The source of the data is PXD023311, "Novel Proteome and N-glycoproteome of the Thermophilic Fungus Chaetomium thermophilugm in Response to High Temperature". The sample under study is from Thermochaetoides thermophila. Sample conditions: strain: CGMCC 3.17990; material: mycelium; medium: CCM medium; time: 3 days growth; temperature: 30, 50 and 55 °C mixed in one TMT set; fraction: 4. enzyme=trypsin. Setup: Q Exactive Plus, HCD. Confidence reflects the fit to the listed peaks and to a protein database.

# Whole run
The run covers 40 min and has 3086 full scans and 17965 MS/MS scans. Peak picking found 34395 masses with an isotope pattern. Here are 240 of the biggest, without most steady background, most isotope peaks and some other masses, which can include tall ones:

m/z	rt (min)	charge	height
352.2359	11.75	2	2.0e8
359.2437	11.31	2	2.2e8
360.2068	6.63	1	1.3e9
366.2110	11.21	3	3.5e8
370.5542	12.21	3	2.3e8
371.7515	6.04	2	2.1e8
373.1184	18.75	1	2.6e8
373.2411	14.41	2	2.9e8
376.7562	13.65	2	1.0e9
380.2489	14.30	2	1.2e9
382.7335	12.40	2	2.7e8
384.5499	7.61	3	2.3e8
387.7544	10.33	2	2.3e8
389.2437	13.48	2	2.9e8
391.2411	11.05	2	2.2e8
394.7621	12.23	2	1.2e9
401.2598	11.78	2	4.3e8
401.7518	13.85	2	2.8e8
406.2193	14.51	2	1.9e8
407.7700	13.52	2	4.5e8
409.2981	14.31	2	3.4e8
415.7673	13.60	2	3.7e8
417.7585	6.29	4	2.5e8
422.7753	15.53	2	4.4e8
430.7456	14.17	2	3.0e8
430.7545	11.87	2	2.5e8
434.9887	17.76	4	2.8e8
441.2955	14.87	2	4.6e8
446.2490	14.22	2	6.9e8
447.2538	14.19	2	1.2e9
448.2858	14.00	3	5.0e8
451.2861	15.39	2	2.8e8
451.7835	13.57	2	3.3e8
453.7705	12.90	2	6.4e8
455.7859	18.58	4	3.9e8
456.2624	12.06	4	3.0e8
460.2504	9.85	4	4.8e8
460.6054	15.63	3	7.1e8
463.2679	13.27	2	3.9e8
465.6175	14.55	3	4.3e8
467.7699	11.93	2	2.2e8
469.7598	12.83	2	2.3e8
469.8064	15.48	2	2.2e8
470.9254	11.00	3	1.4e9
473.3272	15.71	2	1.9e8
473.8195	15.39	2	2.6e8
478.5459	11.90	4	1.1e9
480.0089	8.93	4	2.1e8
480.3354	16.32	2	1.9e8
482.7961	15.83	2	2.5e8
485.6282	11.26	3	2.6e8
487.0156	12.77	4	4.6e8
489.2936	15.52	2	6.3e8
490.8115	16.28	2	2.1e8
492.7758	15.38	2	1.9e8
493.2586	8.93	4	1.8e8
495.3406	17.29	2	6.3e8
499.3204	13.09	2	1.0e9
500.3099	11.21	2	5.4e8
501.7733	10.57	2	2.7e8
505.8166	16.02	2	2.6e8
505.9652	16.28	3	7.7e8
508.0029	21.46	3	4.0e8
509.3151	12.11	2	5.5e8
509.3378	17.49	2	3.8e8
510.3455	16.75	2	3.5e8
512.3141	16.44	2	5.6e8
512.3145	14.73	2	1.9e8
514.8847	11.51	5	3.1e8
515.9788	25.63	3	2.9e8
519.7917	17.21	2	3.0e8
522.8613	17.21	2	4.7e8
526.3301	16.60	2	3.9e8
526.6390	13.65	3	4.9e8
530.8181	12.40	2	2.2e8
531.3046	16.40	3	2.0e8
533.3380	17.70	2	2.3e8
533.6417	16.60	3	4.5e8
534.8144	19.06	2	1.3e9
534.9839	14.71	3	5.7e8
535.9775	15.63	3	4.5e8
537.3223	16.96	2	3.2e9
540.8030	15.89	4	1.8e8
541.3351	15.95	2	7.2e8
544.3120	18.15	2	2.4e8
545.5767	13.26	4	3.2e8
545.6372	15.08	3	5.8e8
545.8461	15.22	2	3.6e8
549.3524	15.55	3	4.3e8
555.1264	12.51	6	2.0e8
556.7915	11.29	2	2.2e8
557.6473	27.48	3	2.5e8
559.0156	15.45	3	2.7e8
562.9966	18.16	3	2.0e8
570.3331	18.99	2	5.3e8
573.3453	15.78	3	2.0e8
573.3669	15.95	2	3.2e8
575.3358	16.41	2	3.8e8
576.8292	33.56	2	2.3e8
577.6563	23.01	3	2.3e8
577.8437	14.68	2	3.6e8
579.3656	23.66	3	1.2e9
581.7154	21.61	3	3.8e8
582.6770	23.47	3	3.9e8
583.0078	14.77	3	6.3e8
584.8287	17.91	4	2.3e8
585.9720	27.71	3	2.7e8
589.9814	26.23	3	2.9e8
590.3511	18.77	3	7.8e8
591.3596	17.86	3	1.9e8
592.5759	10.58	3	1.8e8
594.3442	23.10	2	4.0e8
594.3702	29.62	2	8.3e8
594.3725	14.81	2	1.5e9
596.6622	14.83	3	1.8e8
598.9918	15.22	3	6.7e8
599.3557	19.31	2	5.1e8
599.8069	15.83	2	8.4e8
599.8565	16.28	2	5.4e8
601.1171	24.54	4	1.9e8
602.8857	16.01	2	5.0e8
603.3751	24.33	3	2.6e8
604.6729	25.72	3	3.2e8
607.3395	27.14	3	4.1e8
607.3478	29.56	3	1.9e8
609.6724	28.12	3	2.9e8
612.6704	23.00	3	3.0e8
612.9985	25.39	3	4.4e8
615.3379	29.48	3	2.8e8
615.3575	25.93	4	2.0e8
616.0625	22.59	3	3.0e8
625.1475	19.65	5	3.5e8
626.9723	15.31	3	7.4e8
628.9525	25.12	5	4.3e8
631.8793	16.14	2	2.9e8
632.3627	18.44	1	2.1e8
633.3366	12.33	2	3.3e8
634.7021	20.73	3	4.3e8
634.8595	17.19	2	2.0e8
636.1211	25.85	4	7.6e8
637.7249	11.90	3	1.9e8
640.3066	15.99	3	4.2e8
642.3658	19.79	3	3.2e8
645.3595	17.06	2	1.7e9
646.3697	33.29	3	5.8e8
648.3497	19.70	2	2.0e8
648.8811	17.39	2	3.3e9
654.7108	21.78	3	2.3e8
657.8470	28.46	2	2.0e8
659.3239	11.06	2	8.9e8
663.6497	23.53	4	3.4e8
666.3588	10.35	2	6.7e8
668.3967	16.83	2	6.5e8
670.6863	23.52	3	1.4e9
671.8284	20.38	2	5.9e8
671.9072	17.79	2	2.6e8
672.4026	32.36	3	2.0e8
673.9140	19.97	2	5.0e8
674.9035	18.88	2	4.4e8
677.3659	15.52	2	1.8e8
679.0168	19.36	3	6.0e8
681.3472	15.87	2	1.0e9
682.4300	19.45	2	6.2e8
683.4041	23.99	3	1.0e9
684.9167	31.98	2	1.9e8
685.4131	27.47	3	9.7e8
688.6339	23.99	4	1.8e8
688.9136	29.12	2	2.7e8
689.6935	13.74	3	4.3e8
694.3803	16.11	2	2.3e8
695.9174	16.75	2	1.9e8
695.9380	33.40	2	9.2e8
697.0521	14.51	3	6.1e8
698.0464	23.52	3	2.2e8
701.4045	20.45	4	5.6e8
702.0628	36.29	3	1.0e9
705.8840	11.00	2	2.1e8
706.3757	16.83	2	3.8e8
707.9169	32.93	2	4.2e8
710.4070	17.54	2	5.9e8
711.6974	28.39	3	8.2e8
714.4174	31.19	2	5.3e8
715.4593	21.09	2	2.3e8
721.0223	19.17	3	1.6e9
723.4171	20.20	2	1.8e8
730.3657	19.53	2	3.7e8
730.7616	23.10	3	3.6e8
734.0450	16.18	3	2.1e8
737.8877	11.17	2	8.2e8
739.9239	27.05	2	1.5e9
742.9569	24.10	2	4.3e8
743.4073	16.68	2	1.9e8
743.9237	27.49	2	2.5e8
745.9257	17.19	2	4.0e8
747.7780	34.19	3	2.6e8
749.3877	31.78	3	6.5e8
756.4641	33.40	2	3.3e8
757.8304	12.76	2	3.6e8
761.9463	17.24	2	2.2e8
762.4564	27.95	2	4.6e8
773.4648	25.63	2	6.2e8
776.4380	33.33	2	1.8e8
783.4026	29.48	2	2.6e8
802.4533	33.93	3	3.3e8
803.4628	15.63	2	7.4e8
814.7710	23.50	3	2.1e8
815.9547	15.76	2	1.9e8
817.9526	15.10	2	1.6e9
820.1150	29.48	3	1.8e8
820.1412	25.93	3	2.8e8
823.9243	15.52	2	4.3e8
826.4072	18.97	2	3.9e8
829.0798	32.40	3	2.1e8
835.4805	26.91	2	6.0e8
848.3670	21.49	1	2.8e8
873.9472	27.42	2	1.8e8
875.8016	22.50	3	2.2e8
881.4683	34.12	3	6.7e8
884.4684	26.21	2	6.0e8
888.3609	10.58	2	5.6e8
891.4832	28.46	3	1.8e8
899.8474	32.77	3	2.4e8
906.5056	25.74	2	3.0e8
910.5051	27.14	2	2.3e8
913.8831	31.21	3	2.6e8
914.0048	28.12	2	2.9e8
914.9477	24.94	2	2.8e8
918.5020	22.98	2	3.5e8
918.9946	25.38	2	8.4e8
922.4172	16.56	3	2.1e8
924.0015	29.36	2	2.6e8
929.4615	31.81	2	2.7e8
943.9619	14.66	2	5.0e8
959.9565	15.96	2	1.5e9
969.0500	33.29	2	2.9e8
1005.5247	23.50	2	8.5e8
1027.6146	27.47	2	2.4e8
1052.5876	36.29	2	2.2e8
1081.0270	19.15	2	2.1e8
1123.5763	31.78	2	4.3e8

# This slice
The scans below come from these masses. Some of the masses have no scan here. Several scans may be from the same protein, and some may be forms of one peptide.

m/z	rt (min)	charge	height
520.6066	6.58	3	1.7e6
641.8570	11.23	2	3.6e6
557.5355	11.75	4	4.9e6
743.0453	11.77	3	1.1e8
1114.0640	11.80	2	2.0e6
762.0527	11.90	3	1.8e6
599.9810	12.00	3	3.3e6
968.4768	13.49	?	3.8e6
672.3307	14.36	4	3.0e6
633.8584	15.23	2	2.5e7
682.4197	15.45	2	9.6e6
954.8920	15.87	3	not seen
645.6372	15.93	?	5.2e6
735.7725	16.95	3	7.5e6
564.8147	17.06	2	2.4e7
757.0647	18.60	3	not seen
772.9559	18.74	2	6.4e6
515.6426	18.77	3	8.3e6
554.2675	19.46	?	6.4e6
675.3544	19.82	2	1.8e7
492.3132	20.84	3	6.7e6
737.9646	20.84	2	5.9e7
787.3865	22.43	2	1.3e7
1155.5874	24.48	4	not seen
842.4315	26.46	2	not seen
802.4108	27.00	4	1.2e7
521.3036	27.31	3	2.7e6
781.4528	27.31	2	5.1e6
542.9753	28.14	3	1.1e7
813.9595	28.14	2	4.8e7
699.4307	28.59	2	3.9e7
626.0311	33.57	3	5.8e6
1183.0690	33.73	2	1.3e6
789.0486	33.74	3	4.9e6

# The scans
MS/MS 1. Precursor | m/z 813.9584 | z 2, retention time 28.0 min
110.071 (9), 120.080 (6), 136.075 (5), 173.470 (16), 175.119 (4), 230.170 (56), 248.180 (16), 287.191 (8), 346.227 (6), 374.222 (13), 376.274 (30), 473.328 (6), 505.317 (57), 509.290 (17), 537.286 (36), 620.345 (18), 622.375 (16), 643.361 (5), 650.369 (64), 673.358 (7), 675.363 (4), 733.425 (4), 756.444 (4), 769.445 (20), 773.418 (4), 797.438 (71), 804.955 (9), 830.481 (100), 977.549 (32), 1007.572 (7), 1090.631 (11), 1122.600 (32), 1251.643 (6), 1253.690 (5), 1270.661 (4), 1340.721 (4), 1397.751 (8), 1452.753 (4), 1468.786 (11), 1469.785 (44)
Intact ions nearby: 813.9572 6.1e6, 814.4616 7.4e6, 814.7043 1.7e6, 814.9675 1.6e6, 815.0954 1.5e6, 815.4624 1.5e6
First choice: [TMT6plex]-GSYLFPIDEK[TMT6plex] - 0.99
Labelled peaks: immonium F = 120.080 | immonium Y = 136.075 | intact tag = 230.170 | b1 = 287.191 | a2 = 346.227 | b2 = 374.222 | y1 = 376.274 | y2 = 505.317 | a3 = 509.290 | b3 = 537.286 | y3 = 620.345 | a4 = 622.375 | b4 = 650.369 | y4 = 733.425 | a5 = 769.445 | b5 = 797.438 | precursor-18(2+) = 804.955 | y5 = 830.481 | y6 = 977.549 | b7 = 1007.572 | y7 = 1090.631 | b8 = 1122.600 | b9 = 1251.643 | y8 = 1253.690 | y9 = 1340.721

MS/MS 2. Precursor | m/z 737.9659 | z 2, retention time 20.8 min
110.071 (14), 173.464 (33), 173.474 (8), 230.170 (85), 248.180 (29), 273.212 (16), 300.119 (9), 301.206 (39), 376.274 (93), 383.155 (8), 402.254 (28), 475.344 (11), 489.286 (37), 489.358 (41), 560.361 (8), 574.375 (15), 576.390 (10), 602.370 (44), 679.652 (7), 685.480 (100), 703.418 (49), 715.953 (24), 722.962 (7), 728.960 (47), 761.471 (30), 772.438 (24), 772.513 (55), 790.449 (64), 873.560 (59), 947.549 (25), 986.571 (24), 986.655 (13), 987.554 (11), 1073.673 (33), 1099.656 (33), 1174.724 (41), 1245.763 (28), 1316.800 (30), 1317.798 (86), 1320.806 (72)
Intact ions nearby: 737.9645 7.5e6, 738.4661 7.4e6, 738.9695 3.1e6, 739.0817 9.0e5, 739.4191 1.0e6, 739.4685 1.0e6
First choice: [TMT6plex]-ATSLTSPVLK[TMT6plex] - 0.99
Labelled peaks: intact tag = 230.170 | a1 = 273.212 | b1 = 301.206 | y1 = 376.274 | b2 = 402.254 | b3 = 489.286 | y2 = 489.358 | a4 = 574.375 | b4 = 602.370 | y4 = 685.480 | b5 = 703.418 | precursor-18(2+) = 728.960 | b6-18 = 772.438 | y5 = 772.513 | b6 = 790.449 | y6 = 873.560 | b8 = 986.571 | y8 = 1073.673 | b9 = 1099.656 | y9 = 1174.724

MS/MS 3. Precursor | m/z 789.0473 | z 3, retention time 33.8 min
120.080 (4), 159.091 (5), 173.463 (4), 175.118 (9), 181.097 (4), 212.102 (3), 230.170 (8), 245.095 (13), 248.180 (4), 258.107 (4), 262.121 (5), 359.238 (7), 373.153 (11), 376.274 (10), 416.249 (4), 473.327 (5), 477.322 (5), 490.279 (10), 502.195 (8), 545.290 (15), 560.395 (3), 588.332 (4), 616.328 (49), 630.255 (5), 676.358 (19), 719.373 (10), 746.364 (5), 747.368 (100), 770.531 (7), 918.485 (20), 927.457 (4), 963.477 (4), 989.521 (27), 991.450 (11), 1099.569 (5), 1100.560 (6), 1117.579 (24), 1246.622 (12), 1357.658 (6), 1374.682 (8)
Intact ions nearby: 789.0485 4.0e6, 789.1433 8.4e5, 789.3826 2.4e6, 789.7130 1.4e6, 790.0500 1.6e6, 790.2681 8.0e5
First choice: [TMT6plex]-WEAMPM[Oxidation]QEQAELWMALR - 0.98
Labelled peaks: immonium W = 159.091 | y1 = 175.118 | intact tag = 230.170 | internal-PM[Oxidation] = 245.095 | internal-QE = 258.107 | y3 = 359.238 | internal-PM[Oxidation]Q = 373.153 | b1 = 416.249 | y4 = 490.279 | internal-PM[Oxidation]QE = 502.195 | b2 = 545.290 | a3 = 588.332 | b3 = 616.328 | internal-PM[Oxidation]QEQ = 630.255 | y5 = 676.358 | a4 = 719.373 | b4 = 747.368 | y7 = 918.485 | b6-64 = 927.457 | y8 = 989.521 | b6 = 991.450 | y9-18 = 1099.569 | y9-17 = 1100.560 | y9 = 1117.579 | y10 = 1246.622 | y11-17 = 1357.658 | y11 = 1374.682

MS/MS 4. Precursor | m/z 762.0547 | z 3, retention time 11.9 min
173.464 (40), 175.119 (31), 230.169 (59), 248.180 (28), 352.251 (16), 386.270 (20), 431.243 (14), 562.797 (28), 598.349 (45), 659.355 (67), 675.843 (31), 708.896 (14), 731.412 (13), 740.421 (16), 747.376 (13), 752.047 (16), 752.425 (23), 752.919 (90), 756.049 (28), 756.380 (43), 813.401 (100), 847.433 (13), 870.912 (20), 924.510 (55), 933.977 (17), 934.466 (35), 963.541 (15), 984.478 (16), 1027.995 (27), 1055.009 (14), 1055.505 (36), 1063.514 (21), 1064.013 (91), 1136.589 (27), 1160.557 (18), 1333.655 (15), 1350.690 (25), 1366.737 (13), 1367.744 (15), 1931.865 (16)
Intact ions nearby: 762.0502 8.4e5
First choice: [TMT6plex]-SNLDTSSPEYK[TMT6plex]E[Carbamidomethyl]NER - 0.50; [TMT6plex]-SNLDTSSPEYK[TMT6plex]ENE[Carbamidomethyl]R - 0.20
Labelled peaks under the best match: y1 = 175.119 | intact tag = 230.169 | b2 = 431.243 | y6(2+) = 562.797 | b4 = 659.355 | y8(2+) = 675.843 | precursor-18(3+) = 756.049 | precursor-17(3+) = 756.380 | y11(2+) = 813.401 | b6 = 847.433 | y12(2+) = 870.912 | b12(2+) = 933.977 | b7 = 934.466 | y14(2+) = 984.478 | b9 = 1160.557 | y8-17 = 1333.655 | y8 = 1350.690

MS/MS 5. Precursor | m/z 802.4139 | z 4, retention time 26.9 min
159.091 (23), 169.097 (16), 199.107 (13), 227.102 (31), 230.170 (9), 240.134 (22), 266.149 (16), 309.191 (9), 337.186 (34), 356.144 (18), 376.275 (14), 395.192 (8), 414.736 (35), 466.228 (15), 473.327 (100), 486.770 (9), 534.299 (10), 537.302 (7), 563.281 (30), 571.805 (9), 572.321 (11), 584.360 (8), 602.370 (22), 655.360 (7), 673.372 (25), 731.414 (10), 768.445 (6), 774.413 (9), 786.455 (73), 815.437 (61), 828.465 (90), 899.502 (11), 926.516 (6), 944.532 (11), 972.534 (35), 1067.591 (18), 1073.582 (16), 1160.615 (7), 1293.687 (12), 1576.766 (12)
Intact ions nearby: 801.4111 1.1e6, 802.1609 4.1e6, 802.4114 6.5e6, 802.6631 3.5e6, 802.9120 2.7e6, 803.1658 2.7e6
First choice: [TMT6plex]-DNLTLWTSSEAEPPAAPEPAAPEEPK[TMT6plex] picked at isotope +1 - 0.99
Labelled peaks: immonium W = 159.091 | internal-PA = 169.097 | internal-EP-28 = 199.107 | internal-EP = 227.102 | intact tag = 230.170 | internal-PAA = 240.134 | internal-PPA = 266.149 | internal-PPAA = 337.186 | internal-PEE = 356.144 | y1 = 376.275 | internal-AEPP = 395.192 | y5(2+) = 414.736 | internal-PAAPE = 466.228 | y2 = 473.327 | y8(2+) = 534.299 | internal-PPAAPE = 563.281 | b3 = 572.321 | y3-18 = 584.360 | y3 = 602.370 | b4-18 = 655.360 | b4 = 673.372 | y4 = 731.414 | b5-18 = 768.445 | b5 = 786.455 | y14(2+) = 815.437 | y5 = 828.465 | y6 = 899.502 | b6 = 972.534 | y8 = 1067.591 | b7 = 1073.582 | b8 = 1160.615 | y10 = 1293.687 | b12 = 1576.766

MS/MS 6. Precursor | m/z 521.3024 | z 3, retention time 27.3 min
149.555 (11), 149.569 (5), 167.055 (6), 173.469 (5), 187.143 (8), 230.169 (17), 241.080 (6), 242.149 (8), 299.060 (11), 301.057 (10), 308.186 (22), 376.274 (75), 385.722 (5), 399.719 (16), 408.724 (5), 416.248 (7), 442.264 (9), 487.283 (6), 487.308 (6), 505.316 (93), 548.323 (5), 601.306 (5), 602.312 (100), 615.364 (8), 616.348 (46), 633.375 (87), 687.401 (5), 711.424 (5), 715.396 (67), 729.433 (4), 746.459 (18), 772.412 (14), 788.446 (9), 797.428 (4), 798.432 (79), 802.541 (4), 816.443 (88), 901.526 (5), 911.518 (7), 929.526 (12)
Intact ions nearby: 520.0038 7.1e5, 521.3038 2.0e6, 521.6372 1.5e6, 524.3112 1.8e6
First choice: [TMT6plex]-WADLTLQEK[TMT6plex] - 0.99
Labelled peaks: intact tag = 230.169 | internal-LQ = 242.149 | y3-18(2+) = 308.186 | y1 = 376.274 | b1 = 416.248 | b2 = 487.283 | y2-18 = 487.308 | y2 = 505.316 | b3 = 602.312 | y3-18 = 615.364 | y3-17 = 616.348 | y3 = 633.375 | a4 = 687.401 | b4 = 715.396 | y4-17 = 729.433 | y4 = 746.459 | a5 = 788.446 | b5-18 = 798.432 | b5 = 816.443 | a6 = 901.526 | b6-18 = 911.518 | b6 = 929.526

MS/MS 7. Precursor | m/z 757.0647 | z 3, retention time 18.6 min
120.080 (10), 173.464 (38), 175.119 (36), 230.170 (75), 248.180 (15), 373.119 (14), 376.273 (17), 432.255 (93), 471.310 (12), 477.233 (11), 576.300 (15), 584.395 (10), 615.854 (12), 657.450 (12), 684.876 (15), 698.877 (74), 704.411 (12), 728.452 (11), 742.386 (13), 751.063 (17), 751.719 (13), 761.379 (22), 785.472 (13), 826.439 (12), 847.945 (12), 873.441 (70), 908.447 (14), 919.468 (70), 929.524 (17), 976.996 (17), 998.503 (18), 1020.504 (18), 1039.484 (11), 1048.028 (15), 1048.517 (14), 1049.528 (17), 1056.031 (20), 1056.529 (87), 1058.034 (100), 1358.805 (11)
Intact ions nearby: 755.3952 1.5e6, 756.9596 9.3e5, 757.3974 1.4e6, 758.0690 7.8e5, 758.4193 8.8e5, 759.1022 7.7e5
First choice: [TMT6plex]-SC[Carbamidomethyl]VGQFMK[TMT6plex]PSAADGTVR - 0.99
Labelled peaks: immonium F = 120.080 | y1 = 175.119 | intact tag = 230.170 | y4 = 432.255 | b2 = 477.233 | b3 = 576.300 | y10(2+) = 615.854 | b8(2+) = 698.877 | precursor-18(3+) = 751.063 | b5 = 761.379 | b11(2+) = 826.439 | y9 = 873.441 | b6 = 908.447 | b13(2+) = 919.468 | y16(2+) = 976.996 | b15(2+) = 998.503 | b7 = 1039.484 | b16(2+) = 1048.028

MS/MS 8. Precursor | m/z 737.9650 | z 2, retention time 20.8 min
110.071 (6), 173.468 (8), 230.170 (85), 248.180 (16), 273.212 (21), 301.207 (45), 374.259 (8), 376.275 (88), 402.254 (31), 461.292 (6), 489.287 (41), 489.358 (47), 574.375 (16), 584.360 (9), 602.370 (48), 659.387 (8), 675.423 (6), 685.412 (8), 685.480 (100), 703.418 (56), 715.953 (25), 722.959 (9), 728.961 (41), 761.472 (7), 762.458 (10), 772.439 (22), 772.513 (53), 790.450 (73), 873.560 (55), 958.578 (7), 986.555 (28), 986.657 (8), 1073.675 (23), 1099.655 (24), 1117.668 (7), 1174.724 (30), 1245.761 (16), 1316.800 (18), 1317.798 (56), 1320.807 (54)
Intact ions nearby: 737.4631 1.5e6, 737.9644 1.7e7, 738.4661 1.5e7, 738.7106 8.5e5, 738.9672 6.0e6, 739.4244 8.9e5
Same precursor as scan 2 and at about the same time. The peaks in common include scan 2's b9, y1, y2, y4, y5, y6, y8 and y9.
First choice: [TMT6plex]-ATSLTSPVLK[TMT6plex] - 0.99
Labelled peaks: intact tag = 230.170 | a1 = 273.212 | b1 = 301.207 | a2 = 374.259 | y1 = 376.275 | b2 = 402.254 | a3 = 461.292 | b3 = 489.287 | y2 = 489.358 | a4 = 574.375 | b4-18 = 584.360 | b4 = 602.370 | a5 = 675.423 | b5-18 = 685.412 | y4 = 685.480 | b5 = 703.418 | precursor-18(2+) = 728.961 | a6 = 762.458 | b6-18 = 772.439 | y5 = 772.513 | b6 = 790.450 | y6 = 873.560 | y8 = 1073.675 | b9 = 1099.655 | y9 = 1174.724

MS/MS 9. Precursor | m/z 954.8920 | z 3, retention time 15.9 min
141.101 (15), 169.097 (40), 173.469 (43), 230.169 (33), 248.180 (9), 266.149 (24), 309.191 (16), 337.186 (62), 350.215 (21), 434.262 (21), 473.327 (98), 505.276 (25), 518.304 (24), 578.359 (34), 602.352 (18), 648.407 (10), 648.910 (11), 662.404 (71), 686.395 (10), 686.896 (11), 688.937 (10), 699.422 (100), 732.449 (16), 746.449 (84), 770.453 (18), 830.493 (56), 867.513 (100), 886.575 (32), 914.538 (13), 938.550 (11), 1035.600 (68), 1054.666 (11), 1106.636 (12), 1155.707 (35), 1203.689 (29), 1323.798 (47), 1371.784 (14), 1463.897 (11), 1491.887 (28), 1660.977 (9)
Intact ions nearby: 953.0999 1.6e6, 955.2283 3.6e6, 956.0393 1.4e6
First choice: [TMT6plex]-EGIK[TMT6plex]PATPAPAPAPAPAPAPEPK[TMT6plex] - 0.99
Labelled peaks: internal-PA-28 = 141.101 | internal-PA = 169.097 | intact tag = 230.169 | internal-PAP = 266.149 | internal-PAPA = 337.186 | y4(2+) = 350.215 | y6(2+) = 434.262 | y2 = 473.327 | internal-PAPAPA = 505.276 | y8(2+) = 518.304 | b7(2+) = 578.359 | y10(2+) = 602.352 | b9(2+) = 662.404 | y12(2+) = 686.395 | y12(2+) iso1 = 686.896 | y4 = 699.422 | b11(2+) = 746.449 | y5 = 770.453 | b13(2+) = 830.493 | y6 = 867.513 | b4 = 886.575 | b15(2+) = 914.538 | y7 = 938.550 | y8 = 1035.600 | b6 = 1054.666 | y9 = 1106.636 | b7 = 1155.707 | y10 = 1203.689 | b9 = 1323.798 | y12 = 1371.784 | a11 = 1463.897 | b11 = 1491.887

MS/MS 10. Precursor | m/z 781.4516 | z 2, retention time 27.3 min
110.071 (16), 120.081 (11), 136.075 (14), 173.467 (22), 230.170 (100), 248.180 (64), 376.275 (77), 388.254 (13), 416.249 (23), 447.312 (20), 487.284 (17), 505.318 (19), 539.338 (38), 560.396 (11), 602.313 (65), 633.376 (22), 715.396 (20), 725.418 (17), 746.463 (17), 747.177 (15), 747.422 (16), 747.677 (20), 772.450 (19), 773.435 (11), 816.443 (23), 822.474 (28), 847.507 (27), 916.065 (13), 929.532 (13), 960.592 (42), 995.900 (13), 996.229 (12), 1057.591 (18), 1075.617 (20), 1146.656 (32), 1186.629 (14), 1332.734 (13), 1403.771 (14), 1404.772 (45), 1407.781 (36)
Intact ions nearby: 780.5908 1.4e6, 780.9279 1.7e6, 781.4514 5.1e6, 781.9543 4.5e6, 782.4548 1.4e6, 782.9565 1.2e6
The same neutral mass as scan 6, at another charge and at about the same time. Shared peaks include scan 6's b3, b4, b5, b6, y1, y2, y3 and y4.
First choice: [TMT6plex]-WADLTLQEK[TMT6plex] - 0.99
Labelled peaks: intact tag = 230.170 | y1 = 376.275 | a1 = 388.254 | b1 = 416.249 | b2 = 487.284 | y2 = 505.318 | b3 = 602.313 | y3 = 633.376 | b4 = 715.396 | y4 = 746.463 | precursor-18(2+) = 772.450 | b5 = 816.443 | y5 = 847.507 | b6 = 929.532 | y6 = 960.592 | b7 = 1057.591 | y7 = 1075.617 | y8 = 1146.656 | b8 = 1186.629

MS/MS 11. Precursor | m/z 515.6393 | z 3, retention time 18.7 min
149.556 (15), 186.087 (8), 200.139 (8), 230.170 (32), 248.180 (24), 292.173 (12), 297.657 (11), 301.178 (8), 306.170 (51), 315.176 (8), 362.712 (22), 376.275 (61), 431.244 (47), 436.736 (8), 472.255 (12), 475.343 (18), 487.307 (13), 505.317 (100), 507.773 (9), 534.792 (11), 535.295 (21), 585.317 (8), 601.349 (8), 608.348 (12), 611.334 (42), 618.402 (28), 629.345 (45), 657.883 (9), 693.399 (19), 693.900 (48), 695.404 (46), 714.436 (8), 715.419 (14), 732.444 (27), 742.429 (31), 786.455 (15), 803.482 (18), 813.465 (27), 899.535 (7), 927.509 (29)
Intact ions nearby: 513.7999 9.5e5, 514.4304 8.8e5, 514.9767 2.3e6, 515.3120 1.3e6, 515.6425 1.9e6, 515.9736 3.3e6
First choice: [TMT6plex]-SNPTLANIEK[TMT6plex] - 0.99
Labelled peaks: internal-AN = 186.087 | intact tag = 230.170 | y1 = 376.275 | b2 = 431.244 | y2-18 = 487.307 | y2 = 505.317 | a4 = 601.349 | b4-18 = 611.334 | y3 = 618.402 | b4 = 629.345 | y4-18 = 714.436 | y4-17 = 715.419 | y4 = 732.444 | b5 = 742.429 | y5-17 = 786.455 | y5 = 803.482 | b6 = 813.465 | y6-17 = 899.535 | b7 = 927.509

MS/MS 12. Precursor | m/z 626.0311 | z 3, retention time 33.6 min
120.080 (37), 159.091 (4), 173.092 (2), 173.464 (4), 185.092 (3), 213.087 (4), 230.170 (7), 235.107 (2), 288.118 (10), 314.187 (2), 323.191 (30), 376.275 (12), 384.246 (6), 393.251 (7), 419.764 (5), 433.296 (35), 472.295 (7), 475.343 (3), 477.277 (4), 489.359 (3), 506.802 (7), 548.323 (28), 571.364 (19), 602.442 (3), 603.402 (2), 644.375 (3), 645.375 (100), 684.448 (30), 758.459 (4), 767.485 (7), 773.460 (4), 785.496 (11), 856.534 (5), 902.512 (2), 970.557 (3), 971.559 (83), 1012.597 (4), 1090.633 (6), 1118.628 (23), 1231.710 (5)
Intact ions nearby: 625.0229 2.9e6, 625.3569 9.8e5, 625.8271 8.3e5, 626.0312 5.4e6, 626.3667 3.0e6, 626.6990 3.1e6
First choice: [TMT6plex]-LEVLTADFLPDGK[TMT6plex] - 0.99
Labelled peaks: immonium F = 120.080 | internal-TA = 173.092 | internal-PD-28 = 185.092 | internal-PD = 213.087 | intact tag = 230.170 | internal-TAD = 288.118 | y4-18(2+) = 314.187 | y4(2+) = 323.191 | y1 = 376.275 | y2 = 433.296 | b2 = 472.295 | y3 = 548.323 | b3 = 571.364 | y4 = 645.375 | b4 = 684.448 | y5 = 758.459 | b5-18 = 767.485 | b5 = 785.496 | b6 = 856.534 | b7 = 971.559 | a8 = 1090.633 | b8 = 1118.628 | b9 = 1231.710

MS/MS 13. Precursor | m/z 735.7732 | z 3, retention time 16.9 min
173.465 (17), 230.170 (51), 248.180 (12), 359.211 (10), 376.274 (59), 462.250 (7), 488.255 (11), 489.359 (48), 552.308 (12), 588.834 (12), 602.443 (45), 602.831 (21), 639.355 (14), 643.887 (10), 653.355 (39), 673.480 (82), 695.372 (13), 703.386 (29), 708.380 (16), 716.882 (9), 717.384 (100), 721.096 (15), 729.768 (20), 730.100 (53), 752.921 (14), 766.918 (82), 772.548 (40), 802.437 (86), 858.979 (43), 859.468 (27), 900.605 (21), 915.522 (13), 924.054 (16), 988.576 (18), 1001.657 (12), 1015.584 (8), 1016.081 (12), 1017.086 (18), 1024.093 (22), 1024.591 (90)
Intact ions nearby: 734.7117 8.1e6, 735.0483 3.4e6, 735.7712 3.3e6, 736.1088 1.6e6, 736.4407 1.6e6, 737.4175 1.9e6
First choice: [TMT6plex]-EESK[TMT6plex]GNTTQVALIK[TMT6plex] - 0.99
Labelled peaks: intact tag = 230.170 | b1 = 359.211 | y1 = 376.274 | b2 = 488.255 | y2 = 489.359 | b6(2+) = 552.308 | y3 = 602.443 | b7(2+) = 602.831 | b8(2+) = 653.355 | y4 = 673.480 | b9-18(2+) = 708.380 | b9(2+) = 717.384 | precursor-18(3+) = 729.768 | precursor-17(3+) = 730.100 | b10(2+) = 766.918 | y5 = 772.548 | b11(2+) = 802.437 | b12(2+) = 858.979 | y6 = 900.605 | b13(2+) = 915.522 | y13(2+) = 924.054 | y7 = 1001.657

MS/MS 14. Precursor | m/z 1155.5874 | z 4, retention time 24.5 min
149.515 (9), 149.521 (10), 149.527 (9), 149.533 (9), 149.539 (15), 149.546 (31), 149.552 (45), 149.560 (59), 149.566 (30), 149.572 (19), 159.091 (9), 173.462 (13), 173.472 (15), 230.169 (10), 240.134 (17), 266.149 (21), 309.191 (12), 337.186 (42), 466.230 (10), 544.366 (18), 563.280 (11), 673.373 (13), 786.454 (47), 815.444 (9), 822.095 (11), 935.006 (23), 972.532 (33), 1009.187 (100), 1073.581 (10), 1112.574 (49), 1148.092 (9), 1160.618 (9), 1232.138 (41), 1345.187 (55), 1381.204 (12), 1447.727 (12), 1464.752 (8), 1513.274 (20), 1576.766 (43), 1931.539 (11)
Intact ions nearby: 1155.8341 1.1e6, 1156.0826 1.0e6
First choice: [TMT6plex]-DNLTLWTSSEAEPPAAPEPAAPEEPK[TMT6plex]QEAAAEEQK[TMT6plex]AE - 0.60
Labelled peaks: immonium W = 159.091 | intact tag = 230.169 | internal-PAA = 240.134 | internal-PPA = 266.149 | internal-PPAA = 337.186 | internal-PAAPE = 466.230 | internal-PPAAPE = 563.280 | b4 = 673.373 | b5 = 786.454 | y5-18 = 815.444 | y13-18(2+) = 935.006 | b6 = 972.532 | b7 = 1073.581 | y16-18(2+) = 1112.574 | y17-18(2+) = 1148.092 | b8 = 1160.618 | y19-18(2+) = 1232.138 | y21-18(2+) = 1345.187 | y22-17(2+) = 1381.204 | b11 = 1447.727 | y24-18(2+) = 1464.752 | y25-18(2+) = 1513.274 | b12 = 1576.766

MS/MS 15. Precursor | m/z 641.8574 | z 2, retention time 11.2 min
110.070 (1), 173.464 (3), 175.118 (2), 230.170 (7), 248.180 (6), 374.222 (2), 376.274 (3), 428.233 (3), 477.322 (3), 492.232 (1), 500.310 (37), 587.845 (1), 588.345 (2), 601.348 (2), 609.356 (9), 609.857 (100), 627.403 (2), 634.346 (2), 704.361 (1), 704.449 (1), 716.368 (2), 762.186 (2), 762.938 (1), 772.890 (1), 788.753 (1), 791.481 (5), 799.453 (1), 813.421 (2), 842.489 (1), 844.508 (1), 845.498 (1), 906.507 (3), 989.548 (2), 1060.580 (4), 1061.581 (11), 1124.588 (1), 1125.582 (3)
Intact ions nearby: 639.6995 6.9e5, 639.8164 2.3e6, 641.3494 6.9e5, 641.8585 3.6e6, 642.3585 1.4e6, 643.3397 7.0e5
First choice: [TMT6plex]-M[Oxidation]DSNLTK[TMT6plex] - 0.90
Labelled peaks: intact tag = 230.170 | y1 = 376.274 | b2-64 = 428.233 | y2 = 477.322 | b2 = 492.232 | precursor-64(2+) = 609.857 | y4 = 704.449 | y5 = 791.481 | y6 = 906.507

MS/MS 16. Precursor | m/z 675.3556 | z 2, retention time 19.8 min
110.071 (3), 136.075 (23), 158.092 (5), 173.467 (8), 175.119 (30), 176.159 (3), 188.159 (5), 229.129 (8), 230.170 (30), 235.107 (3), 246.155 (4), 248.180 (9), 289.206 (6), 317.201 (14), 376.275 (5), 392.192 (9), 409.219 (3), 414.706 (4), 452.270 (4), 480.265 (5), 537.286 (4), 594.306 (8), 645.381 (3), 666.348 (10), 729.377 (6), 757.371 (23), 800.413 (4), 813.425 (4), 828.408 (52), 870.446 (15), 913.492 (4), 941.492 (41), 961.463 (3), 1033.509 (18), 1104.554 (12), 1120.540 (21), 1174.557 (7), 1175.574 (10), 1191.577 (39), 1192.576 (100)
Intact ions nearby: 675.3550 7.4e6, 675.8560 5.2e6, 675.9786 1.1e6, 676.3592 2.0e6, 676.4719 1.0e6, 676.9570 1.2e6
First choice: [TMT6plex]-SYGGYALYAR - 0.99
Labelled peaks: immonium Y = 136.075 | y1-17 = 158.092 | y1 = 175.119 | y2-17 = 229.129 | intact tag = 230.170 | internal-YA = 235.107 | y2 = 246.155 | a1 = 289.206 | b1 = 317.201 | y3-17 = 392.192 | y3 = 409.219 | a2 = 452.270 | b2 = 480.265 | b3 = 537.286 | b4 = 594.306 | precursor-18(2+) = 666.348 | a5 = 729.377 | b5 = 757.371 | a6 = 800.413 | y7 = 813.425 | b6 = 828.408 | y8 = 870.446 | a7 = 913.492 | b7 = 941.492 | y9 = 1033.509 | b8 = 1104.554

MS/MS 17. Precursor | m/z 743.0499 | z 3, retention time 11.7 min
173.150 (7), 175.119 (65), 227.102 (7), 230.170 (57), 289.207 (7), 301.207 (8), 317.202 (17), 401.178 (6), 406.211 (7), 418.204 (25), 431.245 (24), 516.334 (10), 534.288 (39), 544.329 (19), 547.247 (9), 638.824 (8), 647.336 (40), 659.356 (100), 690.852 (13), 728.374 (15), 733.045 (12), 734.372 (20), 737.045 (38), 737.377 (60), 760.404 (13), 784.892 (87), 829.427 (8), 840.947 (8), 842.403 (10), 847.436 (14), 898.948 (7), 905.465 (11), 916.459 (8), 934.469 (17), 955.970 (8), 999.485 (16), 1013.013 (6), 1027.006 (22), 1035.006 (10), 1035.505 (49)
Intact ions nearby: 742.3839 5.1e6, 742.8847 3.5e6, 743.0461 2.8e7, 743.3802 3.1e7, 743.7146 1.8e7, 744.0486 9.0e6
First choice: [TMT6plex]-SNLDTSSPEYK[TMT6plex]ENER - 0.90
Labelled peaks: y1 = 175.119 | internal-PE = 227.102 | intact tag = 230.170 | a1 = 289.207 | b1 = 317.202 | y3-17 = 401.178 | y3 = 418.204 | b2 = 431.245 | a3 = 516.334 | y6(2+) = 534.288 | b3 = 544.329 | y4 = 547.247 | y8-17(2+) = 638.824 | y8(2+) = 647.336 | b4 = 659.356 | y9(2+) = 690.852 | y10(2+) = 734.372 | precursor-18(3+) = 737.045 | precursor-17(3+) = 737.377 | b5 = 760.404 | y11(2+) = 784.892 | b6-18 = 829.427 | b11(2+) = 840.947 | y12(2+) = 842.403 | b6 = 847.436 | y13(2+) = 898.948 | b12(2+) = 905.465 | b7-18 = 916.459 | b7 = 934.469 | y14(2+) = 955.970 | b14(2+) = 1027.006

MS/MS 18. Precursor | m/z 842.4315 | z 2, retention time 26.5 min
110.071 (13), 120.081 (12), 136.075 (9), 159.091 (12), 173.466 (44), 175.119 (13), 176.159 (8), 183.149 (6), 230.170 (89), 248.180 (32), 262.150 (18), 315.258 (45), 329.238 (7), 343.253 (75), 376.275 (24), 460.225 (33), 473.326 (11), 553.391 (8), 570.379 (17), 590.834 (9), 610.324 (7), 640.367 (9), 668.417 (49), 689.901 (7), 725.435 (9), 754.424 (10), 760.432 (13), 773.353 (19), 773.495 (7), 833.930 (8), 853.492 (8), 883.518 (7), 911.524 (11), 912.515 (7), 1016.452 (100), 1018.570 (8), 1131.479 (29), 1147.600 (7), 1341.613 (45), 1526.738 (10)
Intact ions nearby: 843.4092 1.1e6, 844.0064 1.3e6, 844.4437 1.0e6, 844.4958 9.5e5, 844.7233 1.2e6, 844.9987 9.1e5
First choice: [TMT6plex]-LPLN[Deamidated]GWPTDNNGR - 0.99
Labelled peaks: immonium W = 159.091 | y1 = 175.119 | intact tag = 230.170 | a1 = 315.258 | b1 = 343.253 | y4 = 460.225 | b3 = 553.391 | b4 = 668.417 | b5 = 725.435 | y7 = 773.353 | a6 = 883.518 | b6 = 911.524 | y9 = 1016.452 | y10 = 1131.479 | y12 = 1341.613

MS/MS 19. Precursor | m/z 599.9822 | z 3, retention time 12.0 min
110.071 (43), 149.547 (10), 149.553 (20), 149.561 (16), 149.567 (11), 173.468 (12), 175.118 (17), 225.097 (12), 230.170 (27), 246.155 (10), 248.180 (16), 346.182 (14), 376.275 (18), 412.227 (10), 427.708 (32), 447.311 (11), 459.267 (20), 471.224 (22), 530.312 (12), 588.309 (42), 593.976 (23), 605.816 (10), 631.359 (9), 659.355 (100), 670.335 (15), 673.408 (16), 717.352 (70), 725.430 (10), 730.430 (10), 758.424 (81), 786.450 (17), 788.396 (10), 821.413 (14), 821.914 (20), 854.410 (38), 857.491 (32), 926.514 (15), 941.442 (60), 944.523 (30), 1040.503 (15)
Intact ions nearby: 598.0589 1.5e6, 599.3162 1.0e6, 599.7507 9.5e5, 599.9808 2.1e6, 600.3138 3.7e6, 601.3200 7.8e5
First choice: [TMT6plex]-AATGEVVSHEELGGGR - 0.99
Labelled peaks: immonium H = 110.071 | y1 = 175.118 | internal-SH = 225.097 | intact tag = 230.170 | y4 = 346.182 | y8(2+) = 427.708 | y5 = 459.267 | y9(2+) = 471.224 | b4 = 530.312 | y6 = 588.309 | precursor-18(3+) = 593.976 | b10(2+) = 605.816 | a5 = 631.359 | b5 = 659.355 | b11(2+) = 670.335 | y7 = 717.352 | a6 = 730.430 | b6 = 758.424 | y8 = 854.410 | b7 = 857.491 | b8-18 = 926.514 | y9 = 941.442 | b8 = 944.523 | y10 = 1040.503

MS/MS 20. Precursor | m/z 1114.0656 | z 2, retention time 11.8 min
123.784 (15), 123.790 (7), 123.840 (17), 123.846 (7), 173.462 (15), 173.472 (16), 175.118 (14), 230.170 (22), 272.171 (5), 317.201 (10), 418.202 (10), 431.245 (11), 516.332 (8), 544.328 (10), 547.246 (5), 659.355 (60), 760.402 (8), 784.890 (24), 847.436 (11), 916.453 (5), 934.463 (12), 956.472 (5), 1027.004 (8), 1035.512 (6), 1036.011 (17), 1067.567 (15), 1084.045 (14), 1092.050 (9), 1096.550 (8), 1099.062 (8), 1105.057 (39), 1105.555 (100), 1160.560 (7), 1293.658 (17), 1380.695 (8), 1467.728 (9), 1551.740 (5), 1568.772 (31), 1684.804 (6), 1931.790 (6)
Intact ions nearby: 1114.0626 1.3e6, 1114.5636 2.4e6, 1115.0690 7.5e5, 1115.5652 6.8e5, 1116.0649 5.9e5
The same neutral mass as scan 17, at another charge and at about the same time. Recurring here: that scan's b5, b6, b7, b14(2+), y1, y3, y4 and y11(2+).
First choice: [TMT6plex]-SNLDTSSPEYK[TMT6plex]ENER - 0.99
Labelled peaks: y1 = 175.118 | intact tag = 230.170 | b1 = 317.201 | y3 = 418.202 | b2 = 431.245 | a3 = 516.332 | b3 = 544.328 | y4 = 547.246 | b4 = 659.355 | b5 = 760.402 | y11(2+) = 784.890 | b6 = 847.436 | b7-18 = 916.453 | b7 = 934.463 | b14(2+) = 1027.004 | y6 = 1067.567 | precursor-18(2+) = 1105.057 | precursor-17(2+) = 1105.555 | b9 = 1160.560 | y8 = 1293.658 | y9 = 1380.695 | y10 = 1467.728 | y11-17 = 1551.740 | y11 = 1568.772

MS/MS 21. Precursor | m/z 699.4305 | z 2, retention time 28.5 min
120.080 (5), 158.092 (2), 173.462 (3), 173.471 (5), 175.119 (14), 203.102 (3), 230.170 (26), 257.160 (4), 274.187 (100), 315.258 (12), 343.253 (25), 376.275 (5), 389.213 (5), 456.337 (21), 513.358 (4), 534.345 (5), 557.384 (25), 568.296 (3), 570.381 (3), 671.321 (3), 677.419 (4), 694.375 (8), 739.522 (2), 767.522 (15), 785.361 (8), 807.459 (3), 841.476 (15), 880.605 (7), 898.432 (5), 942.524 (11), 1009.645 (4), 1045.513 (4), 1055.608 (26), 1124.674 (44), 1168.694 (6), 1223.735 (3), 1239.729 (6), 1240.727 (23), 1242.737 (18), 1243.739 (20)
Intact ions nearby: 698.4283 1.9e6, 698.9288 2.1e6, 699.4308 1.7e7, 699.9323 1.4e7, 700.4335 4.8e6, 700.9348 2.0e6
First choice: [TMT6plex]-IITPIIEDVR - 0.99
Labelled peaks: y1-17 = 158.092 | y1 = 175.119 | intact tag = 230.170 | y2-17 = 257.160 | y2 = 274.187 | a1 = 315.258 | b1 = 343.253 | y3 = 389.213 | b2 = 456.337 | b3 = 557.384 | internal-PIIED = 568.296 | a5 = 739.522 | b5 = 767.522 | y7 = 841.476 | b6 = 880.605 | y8 = 942.524 | b7 = 1009.645 | y9 = 1055.608 | b8 = 1124.674 | b9 = 1223.735

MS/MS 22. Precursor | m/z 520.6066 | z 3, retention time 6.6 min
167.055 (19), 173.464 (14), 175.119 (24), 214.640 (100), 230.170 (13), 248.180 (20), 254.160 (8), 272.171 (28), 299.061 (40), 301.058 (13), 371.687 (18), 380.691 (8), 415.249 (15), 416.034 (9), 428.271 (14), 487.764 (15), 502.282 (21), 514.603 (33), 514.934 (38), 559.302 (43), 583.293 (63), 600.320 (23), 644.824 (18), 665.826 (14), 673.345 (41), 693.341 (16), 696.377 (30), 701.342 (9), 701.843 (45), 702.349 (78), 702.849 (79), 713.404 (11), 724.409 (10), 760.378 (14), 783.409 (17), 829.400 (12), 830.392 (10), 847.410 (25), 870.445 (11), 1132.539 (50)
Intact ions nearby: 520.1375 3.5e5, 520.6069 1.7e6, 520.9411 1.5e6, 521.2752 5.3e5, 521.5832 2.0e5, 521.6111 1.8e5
First choice: [TMT6plex]-GGASGNSSLGDRPR - 0.99
Labelled peaks: y1 = 175.119 | y3(2+) = 214.640 | intact tag = 230.170 | y2-18 = 254.160 | y2 = 272.171 | b3 = 415.249 | y3 = 428.271 | b4 = 502.282 | precursor-18(3+) = 514.603 | precursor-17(3+) = 514.934 | b5 = 559.302 | y5-17 = 583.293 | y5 = 600.320 | b12(2+) = 644.824 | b6 = 673.345 | y6-17 = 696.377 | y6 = 713.404 | b7 = 760.378 | y7-17 = 783.409 | b8-18 = 829.400 | b8 = 847.410 | y8-17 = 870.445 | b11 = 1132.539

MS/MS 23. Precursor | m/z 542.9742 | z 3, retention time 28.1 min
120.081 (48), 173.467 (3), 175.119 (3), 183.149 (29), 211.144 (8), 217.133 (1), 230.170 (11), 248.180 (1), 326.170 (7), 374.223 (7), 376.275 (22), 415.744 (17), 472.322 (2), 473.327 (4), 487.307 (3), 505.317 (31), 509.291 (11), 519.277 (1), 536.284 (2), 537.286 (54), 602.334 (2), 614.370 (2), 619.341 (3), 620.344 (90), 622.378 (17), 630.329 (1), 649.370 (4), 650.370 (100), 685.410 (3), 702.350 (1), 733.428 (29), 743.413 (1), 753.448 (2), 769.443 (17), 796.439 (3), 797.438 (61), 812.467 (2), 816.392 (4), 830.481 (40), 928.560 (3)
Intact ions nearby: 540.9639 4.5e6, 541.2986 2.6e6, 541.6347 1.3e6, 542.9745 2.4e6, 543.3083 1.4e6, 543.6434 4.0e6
The same neutral mass as scan 1, in a different charge state and at about the same time. Shared peaks include scan 1's b3, b4, b5, y1, y2, y3, y4 and y5.
First choice: [TMT6plex]-GSYLFPIDEK[TMT6plex] - 0.99
Labelled peaks: immonium F = 120.081 | internal-PI-28 = 183.149 | internal-PI = 211.144 | intact tag = 230.170 | internal-PID = 326.170 | b2 = 374.223 | y1 = 376.275 | y5(2+) = 415.744 | y2-18 = 487.307 | y2 = 505.317 | a3 = 509.291 | b3-18 = 519.277 | b3 = 537.286 | y3-18 = 602.334 | y3 = 620.344 | a4 = 622.378 | b4 = 650.370 | y4 = 733.428 | a5 = 769.443 | b5 = 797.438 | y5-18 = 812.467 | y5 = 830.481

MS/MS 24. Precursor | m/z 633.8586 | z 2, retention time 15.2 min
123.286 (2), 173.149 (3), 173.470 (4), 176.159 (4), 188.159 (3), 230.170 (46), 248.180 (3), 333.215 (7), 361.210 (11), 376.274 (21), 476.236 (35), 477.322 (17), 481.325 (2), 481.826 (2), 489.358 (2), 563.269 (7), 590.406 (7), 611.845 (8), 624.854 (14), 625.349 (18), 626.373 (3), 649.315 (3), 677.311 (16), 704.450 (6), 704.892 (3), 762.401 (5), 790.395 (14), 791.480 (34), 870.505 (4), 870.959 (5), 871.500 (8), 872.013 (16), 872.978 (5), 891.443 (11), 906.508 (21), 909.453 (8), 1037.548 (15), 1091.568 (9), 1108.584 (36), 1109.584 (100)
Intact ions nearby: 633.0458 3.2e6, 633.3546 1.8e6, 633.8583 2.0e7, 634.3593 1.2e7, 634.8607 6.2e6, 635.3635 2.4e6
Compared with scan 15, the neutral mass is about 16.00 Da lighter. Shared peaks include scan 15's y1, y2, y4, y5 and y6. Moved by the same mass: that scan's b2 to 476.236.
First choice: [TMT6plex]-MDSNLTK[TMT6plex] - 0.99
Labelled peaks: intact tag = 230.170 | a1 = 333.215 | b1 = 361.210 | y1 = 376.274 | b2 = 476.236 | y2 = 477.322 | b3 = 563.269 | y3 = 590.406 | precursor-18(2+) = 624.854 | precursor-17(2+) = 625.349 | a4 = 649.315 | b4 = 677.311 | y4 = 704.450 | a5 = 762.401 | b5 = 790.395 | y5 = 791.480 | b6 = 891.443 | y6 = 906.508

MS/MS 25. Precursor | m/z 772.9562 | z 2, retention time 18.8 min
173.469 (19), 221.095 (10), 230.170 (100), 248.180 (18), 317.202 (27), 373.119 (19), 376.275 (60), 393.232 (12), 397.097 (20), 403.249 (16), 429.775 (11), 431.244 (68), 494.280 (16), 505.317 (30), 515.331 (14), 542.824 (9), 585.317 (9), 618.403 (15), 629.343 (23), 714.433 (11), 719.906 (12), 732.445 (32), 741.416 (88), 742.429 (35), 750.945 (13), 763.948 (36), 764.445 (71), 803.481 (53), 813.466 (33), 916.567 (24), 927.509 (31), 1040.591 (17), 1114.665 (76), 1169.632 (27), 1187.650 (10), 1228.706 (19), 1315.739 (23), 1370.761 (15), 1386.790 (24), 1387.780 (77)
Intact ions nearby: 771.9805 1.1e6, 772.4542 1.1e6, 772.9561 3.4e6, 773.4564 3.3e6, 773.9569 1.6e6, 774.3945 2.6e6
The same neutral mass as scan 11, in a different charge state and at about the same time. Recurring here: scan 11's b5, b6, b7, y1, y2, y3, y4 and y5.
First choice: [TMT6plex]-SNPTLANIEK[TMT6plex] - 0.99
Labelled peaks: intact tag = 230.170 | b1 = 317.202 | y1 = 376.275 | a2 = 403.249 | b2 = 431.244 | y2 = 505.317 | y3 = 618.403 | b4 = 629.343 | y4-18 = 714.433 | y4 = 732.445 | b5 = 742.429 | precursor-18(2+) = 763.948 | precursor-17(2+) = 764.445 | y5 = 803.481 | b6 = 813.466 | y6 = 916.567 | b7 = 927.509 | b8 = 1040.591 | y8 = 1114.665 | b9 = 1169.632 | y9 = 1228.706

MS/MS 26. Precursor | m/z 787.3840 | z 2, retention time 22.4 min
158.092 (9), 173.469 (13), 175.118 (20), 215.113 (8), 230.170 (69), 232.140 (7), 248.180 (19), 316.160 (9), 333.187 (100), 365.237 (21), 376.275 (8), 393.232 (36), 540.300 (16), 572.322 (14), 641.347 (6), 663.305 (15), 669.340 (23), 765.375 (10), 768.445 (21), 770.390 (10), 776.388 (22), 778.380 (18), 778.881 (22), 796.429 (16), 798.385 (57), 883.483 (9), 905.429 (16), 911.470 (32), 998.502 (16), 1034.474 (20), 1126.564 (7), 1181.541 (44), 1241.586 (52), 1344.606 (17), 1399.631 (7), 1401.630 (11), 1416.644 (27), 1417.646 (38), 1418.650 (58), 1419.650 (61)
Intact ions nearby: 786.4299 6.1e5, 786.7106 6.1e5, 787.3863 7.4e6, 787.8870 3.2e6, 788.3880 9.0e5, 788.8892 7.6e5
First choice: [TMT6plex]-YFEEISQDTGR - 0.99
Labelled peaks: y1-17 = 158.092 | y1 = 175.118 | y2-17 = 215.113 | intact tag = 230.170 | y2 = 232.140 | y3-17 = 316.160 | y3 = 333.187 | a1 = 365.237 | b1 = 393.232 | b2 = 540.300 | a3 = 641.347 | y6 = 663.305 | b3 = 669.340 | a4 = 770.390 | y7 = 776.388 | precursor-18(2+) = 778.380 | precursor-17(2+) = 778.881 | b4 = 798.385 | y8 = 905.429 | b5 = 911.470 | b6 = 998.502 | y9 = 1034.474 | b7 = 1126.564 | y10 = 1181.541 | b8 = 1241.586

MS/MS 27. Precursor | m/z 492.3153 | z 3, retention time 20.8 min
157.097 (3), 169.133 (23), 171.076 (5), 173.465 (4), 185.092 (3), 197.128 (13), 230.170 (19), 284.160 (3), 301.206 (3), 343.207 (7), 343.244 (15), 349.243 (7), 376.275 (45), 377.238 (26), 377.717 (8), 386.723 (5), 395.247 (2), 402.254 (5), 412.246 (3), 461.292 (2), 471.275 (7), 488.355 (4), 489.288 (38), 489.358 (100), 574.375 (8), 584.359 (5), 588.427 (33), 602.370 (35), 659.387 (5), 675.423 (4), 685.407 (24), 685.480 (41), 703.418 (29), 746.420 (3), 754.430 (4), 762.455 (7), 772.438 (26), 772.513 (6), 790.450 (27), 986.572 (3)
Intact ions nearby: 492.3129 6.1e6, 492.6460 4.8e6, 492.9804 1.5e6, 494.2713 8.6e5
Same neutral mass as scan 2, in a different charge state and at about the same time. Shared peaks include scan 2's b4, b5, b6, b8, y1, y2, y4 and y5.
First choice: [TMT6plex]-ATSLTSPVLK[TMT6plex] - 0.90
Labelled peaks: internal-SP-28 = 157.097 | internal-PV-28 = 169.133 | internal-SP = 185.092 | internal-PV = 197.128 | intact tag = 230.170 | internal-SPV = 284.160 | b1 = 301.206 | y4(2+) = 343.244 | y1 = 376.275 | b2 = 402.254 | a3 = 461.292 | b3-18 = 471.275 | b3 = 489.288 | y2 = 489.358 | a4 = 574.375 | b4-18 = 584.359 | y3 = 588.427 | b4 = 602.370 | a5 = 675.423 | b5-18 = 685.407 | y4 = 685.480 | b5 = 703.418 | a6 = 762.455 | b6-18 = 772.438 | y5 = 772.513 | b6 = 790.450 | b8 = 986.572

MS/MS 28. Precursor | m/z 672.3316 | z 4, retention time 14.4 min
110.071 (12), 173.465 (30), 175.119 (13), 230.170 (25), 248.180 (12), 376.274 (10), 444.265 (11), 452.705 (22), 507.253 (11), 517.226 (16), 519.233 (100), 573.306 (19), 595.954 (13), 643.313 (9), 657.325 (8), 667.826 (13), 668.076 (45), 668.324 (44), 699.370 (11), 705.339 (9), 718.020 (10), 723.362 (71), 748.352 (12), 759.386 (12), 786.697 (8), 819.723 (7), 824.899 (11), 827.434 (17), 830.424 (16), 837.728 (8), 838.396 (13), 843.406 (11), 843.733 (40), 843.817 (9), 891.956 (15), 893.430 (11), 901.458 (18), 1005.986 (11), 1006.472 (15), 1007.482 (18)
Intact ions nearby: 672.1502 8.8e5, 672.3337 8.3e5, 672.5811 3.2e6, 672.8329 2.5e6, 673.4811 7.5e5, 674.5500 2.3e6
First choice: [TMT6plex]-VDEWAAHEK[TMT6plex]EEGGRDPSC[Carbamidomethyl]R - 0.99
Labelled peaks: immonium H = 110.071 | y1 = 175.119 | intact tag = 230.170 | b2 = 444.265 | y8(2+) = 452.705 | y11(3+) = 507.253 | y9(2+) = 517.226 | y4 = 519.233 | b3 = 573.306 | y13(3+) = 595.954 | y15(3+) = 643.313 | precursor-18(4+) = 667.826 | precursor-17(4+) = 668.076 | precursor-17(4+) iso1 = 668.324 | y16(3+) = 705.339 | b15(3+) = 723.362 | y17(3+) = 748.352 | b4 = 759.386 | y18(3+) = 786.697 | y12(2+) = 824.899 | b10(2+) = 827.434 | b5 = 830.424 | b11(2+) = 891.956 | y13(2+) = 893.430 | b6 = 901.458

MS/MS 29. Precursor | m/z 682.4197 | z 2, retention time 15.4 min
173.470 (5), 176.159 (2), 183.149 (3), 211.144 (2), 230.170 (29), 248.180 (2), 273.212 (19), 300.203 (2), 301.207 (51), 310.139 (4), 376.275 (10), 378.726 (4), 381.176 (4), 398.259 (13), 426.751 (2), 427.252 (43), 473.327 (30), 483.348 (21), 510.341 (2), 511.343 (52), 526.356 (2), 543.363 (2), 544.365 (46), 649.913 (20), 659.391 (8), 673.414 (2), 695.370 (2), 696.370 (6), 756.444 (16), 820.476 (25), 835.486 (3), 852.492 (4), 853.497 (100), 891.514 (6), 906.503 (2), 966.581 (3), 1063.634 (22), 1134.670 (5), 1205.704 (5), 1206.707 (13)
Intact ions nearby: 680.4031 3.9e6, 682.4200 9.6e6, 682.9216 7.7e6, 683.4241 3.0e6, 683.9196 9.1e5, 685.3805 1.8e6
First choice: [TMT6plex]-APIPPDAPK[TMT6plex] - 0.99
Labelled peaks: internal-PI-28 = 183.149 | internal-PI = 211.144 | intact tag = 230.170 | a1 = 273.212 | b1 = 301.207 | internal-PPD = 310.139 | y1 = 376.275 | y5(2+) = 378.726 | internal-PPDA = 381.176 | b2 = 398.259 | y6(2+) = 427.252 | y2 = 473.327 | a3 = 483.348 | b3 = 511.343 | y3-18 = 526.356 | y3 = 544.365 | y4 = 659.391 | precursor-18(2+) = 673.414 | y5 = 756.444 | b6 = 820.476 | y6-18 = 835.486 | y6 = 853.497 | b7 = 891.514 | y7 = 966.581 | y8 = 1063.634

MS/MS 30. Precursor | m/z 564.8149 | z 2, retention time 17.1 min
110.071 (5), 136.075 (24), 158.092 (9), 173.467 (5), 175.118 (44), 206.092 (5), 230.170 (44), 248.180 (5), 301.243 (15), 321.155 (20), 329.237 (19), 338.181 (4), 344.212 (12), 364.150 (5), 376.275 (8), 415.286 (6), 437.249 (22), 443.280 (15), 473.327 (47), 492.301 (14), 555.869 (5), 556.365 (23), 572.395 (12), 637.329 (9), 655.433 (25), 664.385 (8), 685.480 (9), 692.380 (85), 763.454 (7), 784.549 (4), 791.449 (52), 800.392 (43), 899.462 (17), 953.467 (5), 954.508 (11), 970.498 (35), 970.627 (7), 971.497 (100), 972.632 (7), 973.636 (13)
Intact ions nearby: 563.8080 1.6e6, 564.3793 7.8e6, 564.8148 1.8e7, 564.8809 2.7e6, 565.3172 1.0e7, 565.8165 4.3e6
First choice: [TMT6plex]-VYAEVYR - 0.98
Labelled peaks: immonium Y = 136.075 | y1-17 = 158.092 | y1 = 175.118 | intact tag = 230.170 | a1 = 301.243 | y2-17 = 321.155 | b1 = 329.237 | y2 = 338.181 | internal-YAE = 364.150 | y3 = 437.249 | b2 = 492.301 | y5 = 637.329 | a4 = 664.385 | b4 = 692.380 | a5 = 763.454 | b5 = 791.449 | y6 = 800.392 | b6 = 954.508

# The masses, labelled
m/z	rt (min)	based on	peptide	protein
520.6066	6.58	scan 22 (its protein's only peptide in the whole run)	[TMT6plex]-GGASGNSSLGDRPR	Putative SPT2 chromatin protein (G0S080) (rests on one peptide)
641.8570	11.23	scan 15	[TMT6plex]-M[Oxidation]DSNLTK[TMT6plex]	Methyltransferase-like protein (G0SCT5)
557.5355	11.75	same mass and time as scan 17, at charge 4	[TMT6plex]-SNLDTSSPEYK[TMT6plex]ENER	methylcrotonoyl-CoA carboxylase (G0S1E6)
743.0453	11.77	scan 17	[TMT6plex]-SNLDTSSPEYK[TMT6plex]ENER	methylcrotonoyl-CoA carboxylase (G0S1E6)
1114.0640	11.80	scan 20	[TMT6plex]-SNLDTSSPEYK[TMT6plex]ENER	methylcrotonoyl-CoA carboxylase (G0S1E6)
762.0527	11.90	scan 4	[TMT6plex]-SNLDTSSPEYK[TMT6plex]E[Carbamidomethyl]NER (uncertain)	methylcrotonoyl-CoA carboxylase (G0S1E6), if the peptide is right
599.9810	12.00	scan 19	[TMT6plex]-AATGEVVSHEELGGGR	methylcrotonoyl-CoA carboxylase (G0S1E6)
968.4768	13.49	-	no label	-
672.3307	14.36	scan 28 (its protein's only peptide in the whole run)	[TMT6plex]-VDEWAAHEK[TMT6plex]EEGGRDPSC[Carbamidomethyl]R	SAP domain-containing protein (G0S6C9) (rests on one peptide)
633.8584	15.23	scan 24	[TMT6plex]-MDSNLTK[TMT6plex]	Methyltransferase-like protein (G0SCT5)
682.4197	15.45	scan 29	[TMT6plex]-APIPPDAPK[TMT6plex]	Methyltransferase-like protein (G0SCT5)
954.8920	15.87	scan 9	[TMT6plex]-EGIK[TMT6plex]PATPAPAPAPAPAPAPEPK[TMT6plex]	Histidine biosynthesis trifunctional protein (G0SF38)
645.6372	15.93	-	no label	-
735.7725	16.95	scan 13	[TMT6plex]-EESK[TMT6plex]GNTTQVALIK[TMT6plex]	Putative 14-3-3 protein (G0SBQ5)
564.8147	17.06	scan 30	[TMT6plex]-VYAEVYR	Methyltransferase-like protein (G0SCT5)
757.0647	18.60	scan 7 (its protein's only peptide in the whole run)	[TMT6plex]-SC[Carbamidomethyl]VGQFMK[TMT6plex]PSAADGTVR	RING-type domain-containing protein (G0S6A0) (rests on one peptide)
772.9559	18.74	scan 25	[TMT6plex]-SNPTLANIEK[TMT6plex]	Cytochrome c oxidase polypeptide V (G0RZ05)
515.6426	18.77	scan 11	[TMT6plex]-SNPTLANIEK[TMT6plex]	Cytochrome c oxidase polypeptide V (G0RZ05)
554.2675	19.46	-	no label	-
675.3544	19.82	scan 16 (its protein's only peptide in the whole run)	[TMT6plex]-SYGGYALYAR	alcohol dehydrogenase (NADP(+)) (G0RYU3) (rests on one peptide)
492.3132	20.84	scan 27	[TMT6plex]-ATSLTSPVLK[TMT6plex]	Histidine biosynthesis trifunctional protein (G0SF38)
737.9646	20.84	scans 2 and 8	[TMT6plex]-ATSLTSPVLK[TMT6plex]	Histidine biosynthesis trifunctional protein (G0SF38)
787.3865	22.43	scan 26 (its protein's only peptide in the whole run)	[TMT6plex]-YFEEISQDTGR	Eukaryotic peptide chain release factor subunit 1-like protein (G0S4P5) (rests on one peptide)
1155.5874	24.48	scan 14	[TMT6plex]-DNLTLWTSSEAEPPAAPEPAAPEEPK[TMT6plex]QEAAAEEQK[TMT6plex]AE (uncertain)	Putative 14-3-3 protein (G0SBQ5), if the peptide is right
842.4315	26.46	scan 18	[TMT6plex]-LPLN[Deamidated]GWPTDNNGR	Methyltransferase-like protein (G0SCT5)
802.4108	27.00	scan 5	[TMT6plex]-DNLTLWTSSEAEPPAAPEPAAPEEPK[TMT6plex] picked at isotope +1	Putative 14-3-3 protein (G0SBQ5)
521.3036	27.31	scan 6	[TMT6plex]-WADLTLQEK[TMT6plex]	Cytochrome c oxidase polypeptide V (G0RZ05)
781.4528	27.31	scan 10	[TMT6plex]-WADLTLQEK[TMT6plex]	Cytochrome c oxidase polypeptide V (G0RZ05)
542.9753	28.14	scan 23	[TMT6plex]-GSYLFPIDEK[TMT6plex]	Methyltransferase-like protein (G0SCT5)
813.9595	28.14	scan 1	[TMT6plex]-GSYLFPIDEK[TMT6plex]	Methyltransferase-like protein (G0SCT5)
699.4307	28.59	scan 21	[TMT6plex]-IITPIIEDVR	Histidine biosynthesis trifunctional protein (G0SF38)
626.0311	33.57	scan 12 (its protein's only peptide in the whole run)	[TMT6plex]-LEVLTADFLPDGK[TMT6plex]	Protein CFT1 (G0SCW0) (rests on one peptide)
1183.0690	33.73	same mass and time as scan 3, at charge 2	[TMT6plex]-WEAMPM[Oxidation]QEQAELWMALR	Cytochrome c oxidase polypeptide V (G0RZ05)
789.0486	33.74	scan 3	[TMT6plex]-WEAMPM[Oxidation]QEQAELWMALR	Cytochrome c oxidase polypeptide V (G0RZ05)

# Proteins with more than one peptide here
- Scans 1, 15, 18, 23, 24, 29 and 30: 5 peptides of Methyltransferase-like protein (CTHT_0058360, G0SCT5, Chaetomium thermophilum). These scans cover residues 36-45, 68-76, 154-160, 210-216 and 234-246 of its 301 residues.
- Scans 2, 8, 9, 21 and 27: 3 peptides of Histidine biosynthesis trifunctional protein (CTHT_0060690, G0SF38, Chaetomium thermophilum). These scans cover residues 400-422, 463-472 and 489-498 of its 869 residues.
- Scans 3, 6, 10, 11 and 25: 3 peptides of Cytochrome c oxidase polypeptide V (CTHT_0001220, G0RZ05, Chaetomium thermophilum). These scans cover residues 29-38, 40-56 and 63-71 of its 166 residues.
- Scans 5 and 13: 2 peptides of Putative 14-3-3 protein (CTHT_0054410, G0SBQ5, Chaetomium thermophilum). These scans cover residues 48-61 and 204-229 of its 240 residues. Scan 14 may belong here too.
- Scans 17, 19 and 20: 2 peptides of methylcrotonoyl-CoA carboxylase (CTHT_0013320, G0S1E6, Chaetomium thermophilum). These scans cover residues 92-106 and 308-323 of its 613 residues. Scan 4 may belong here too.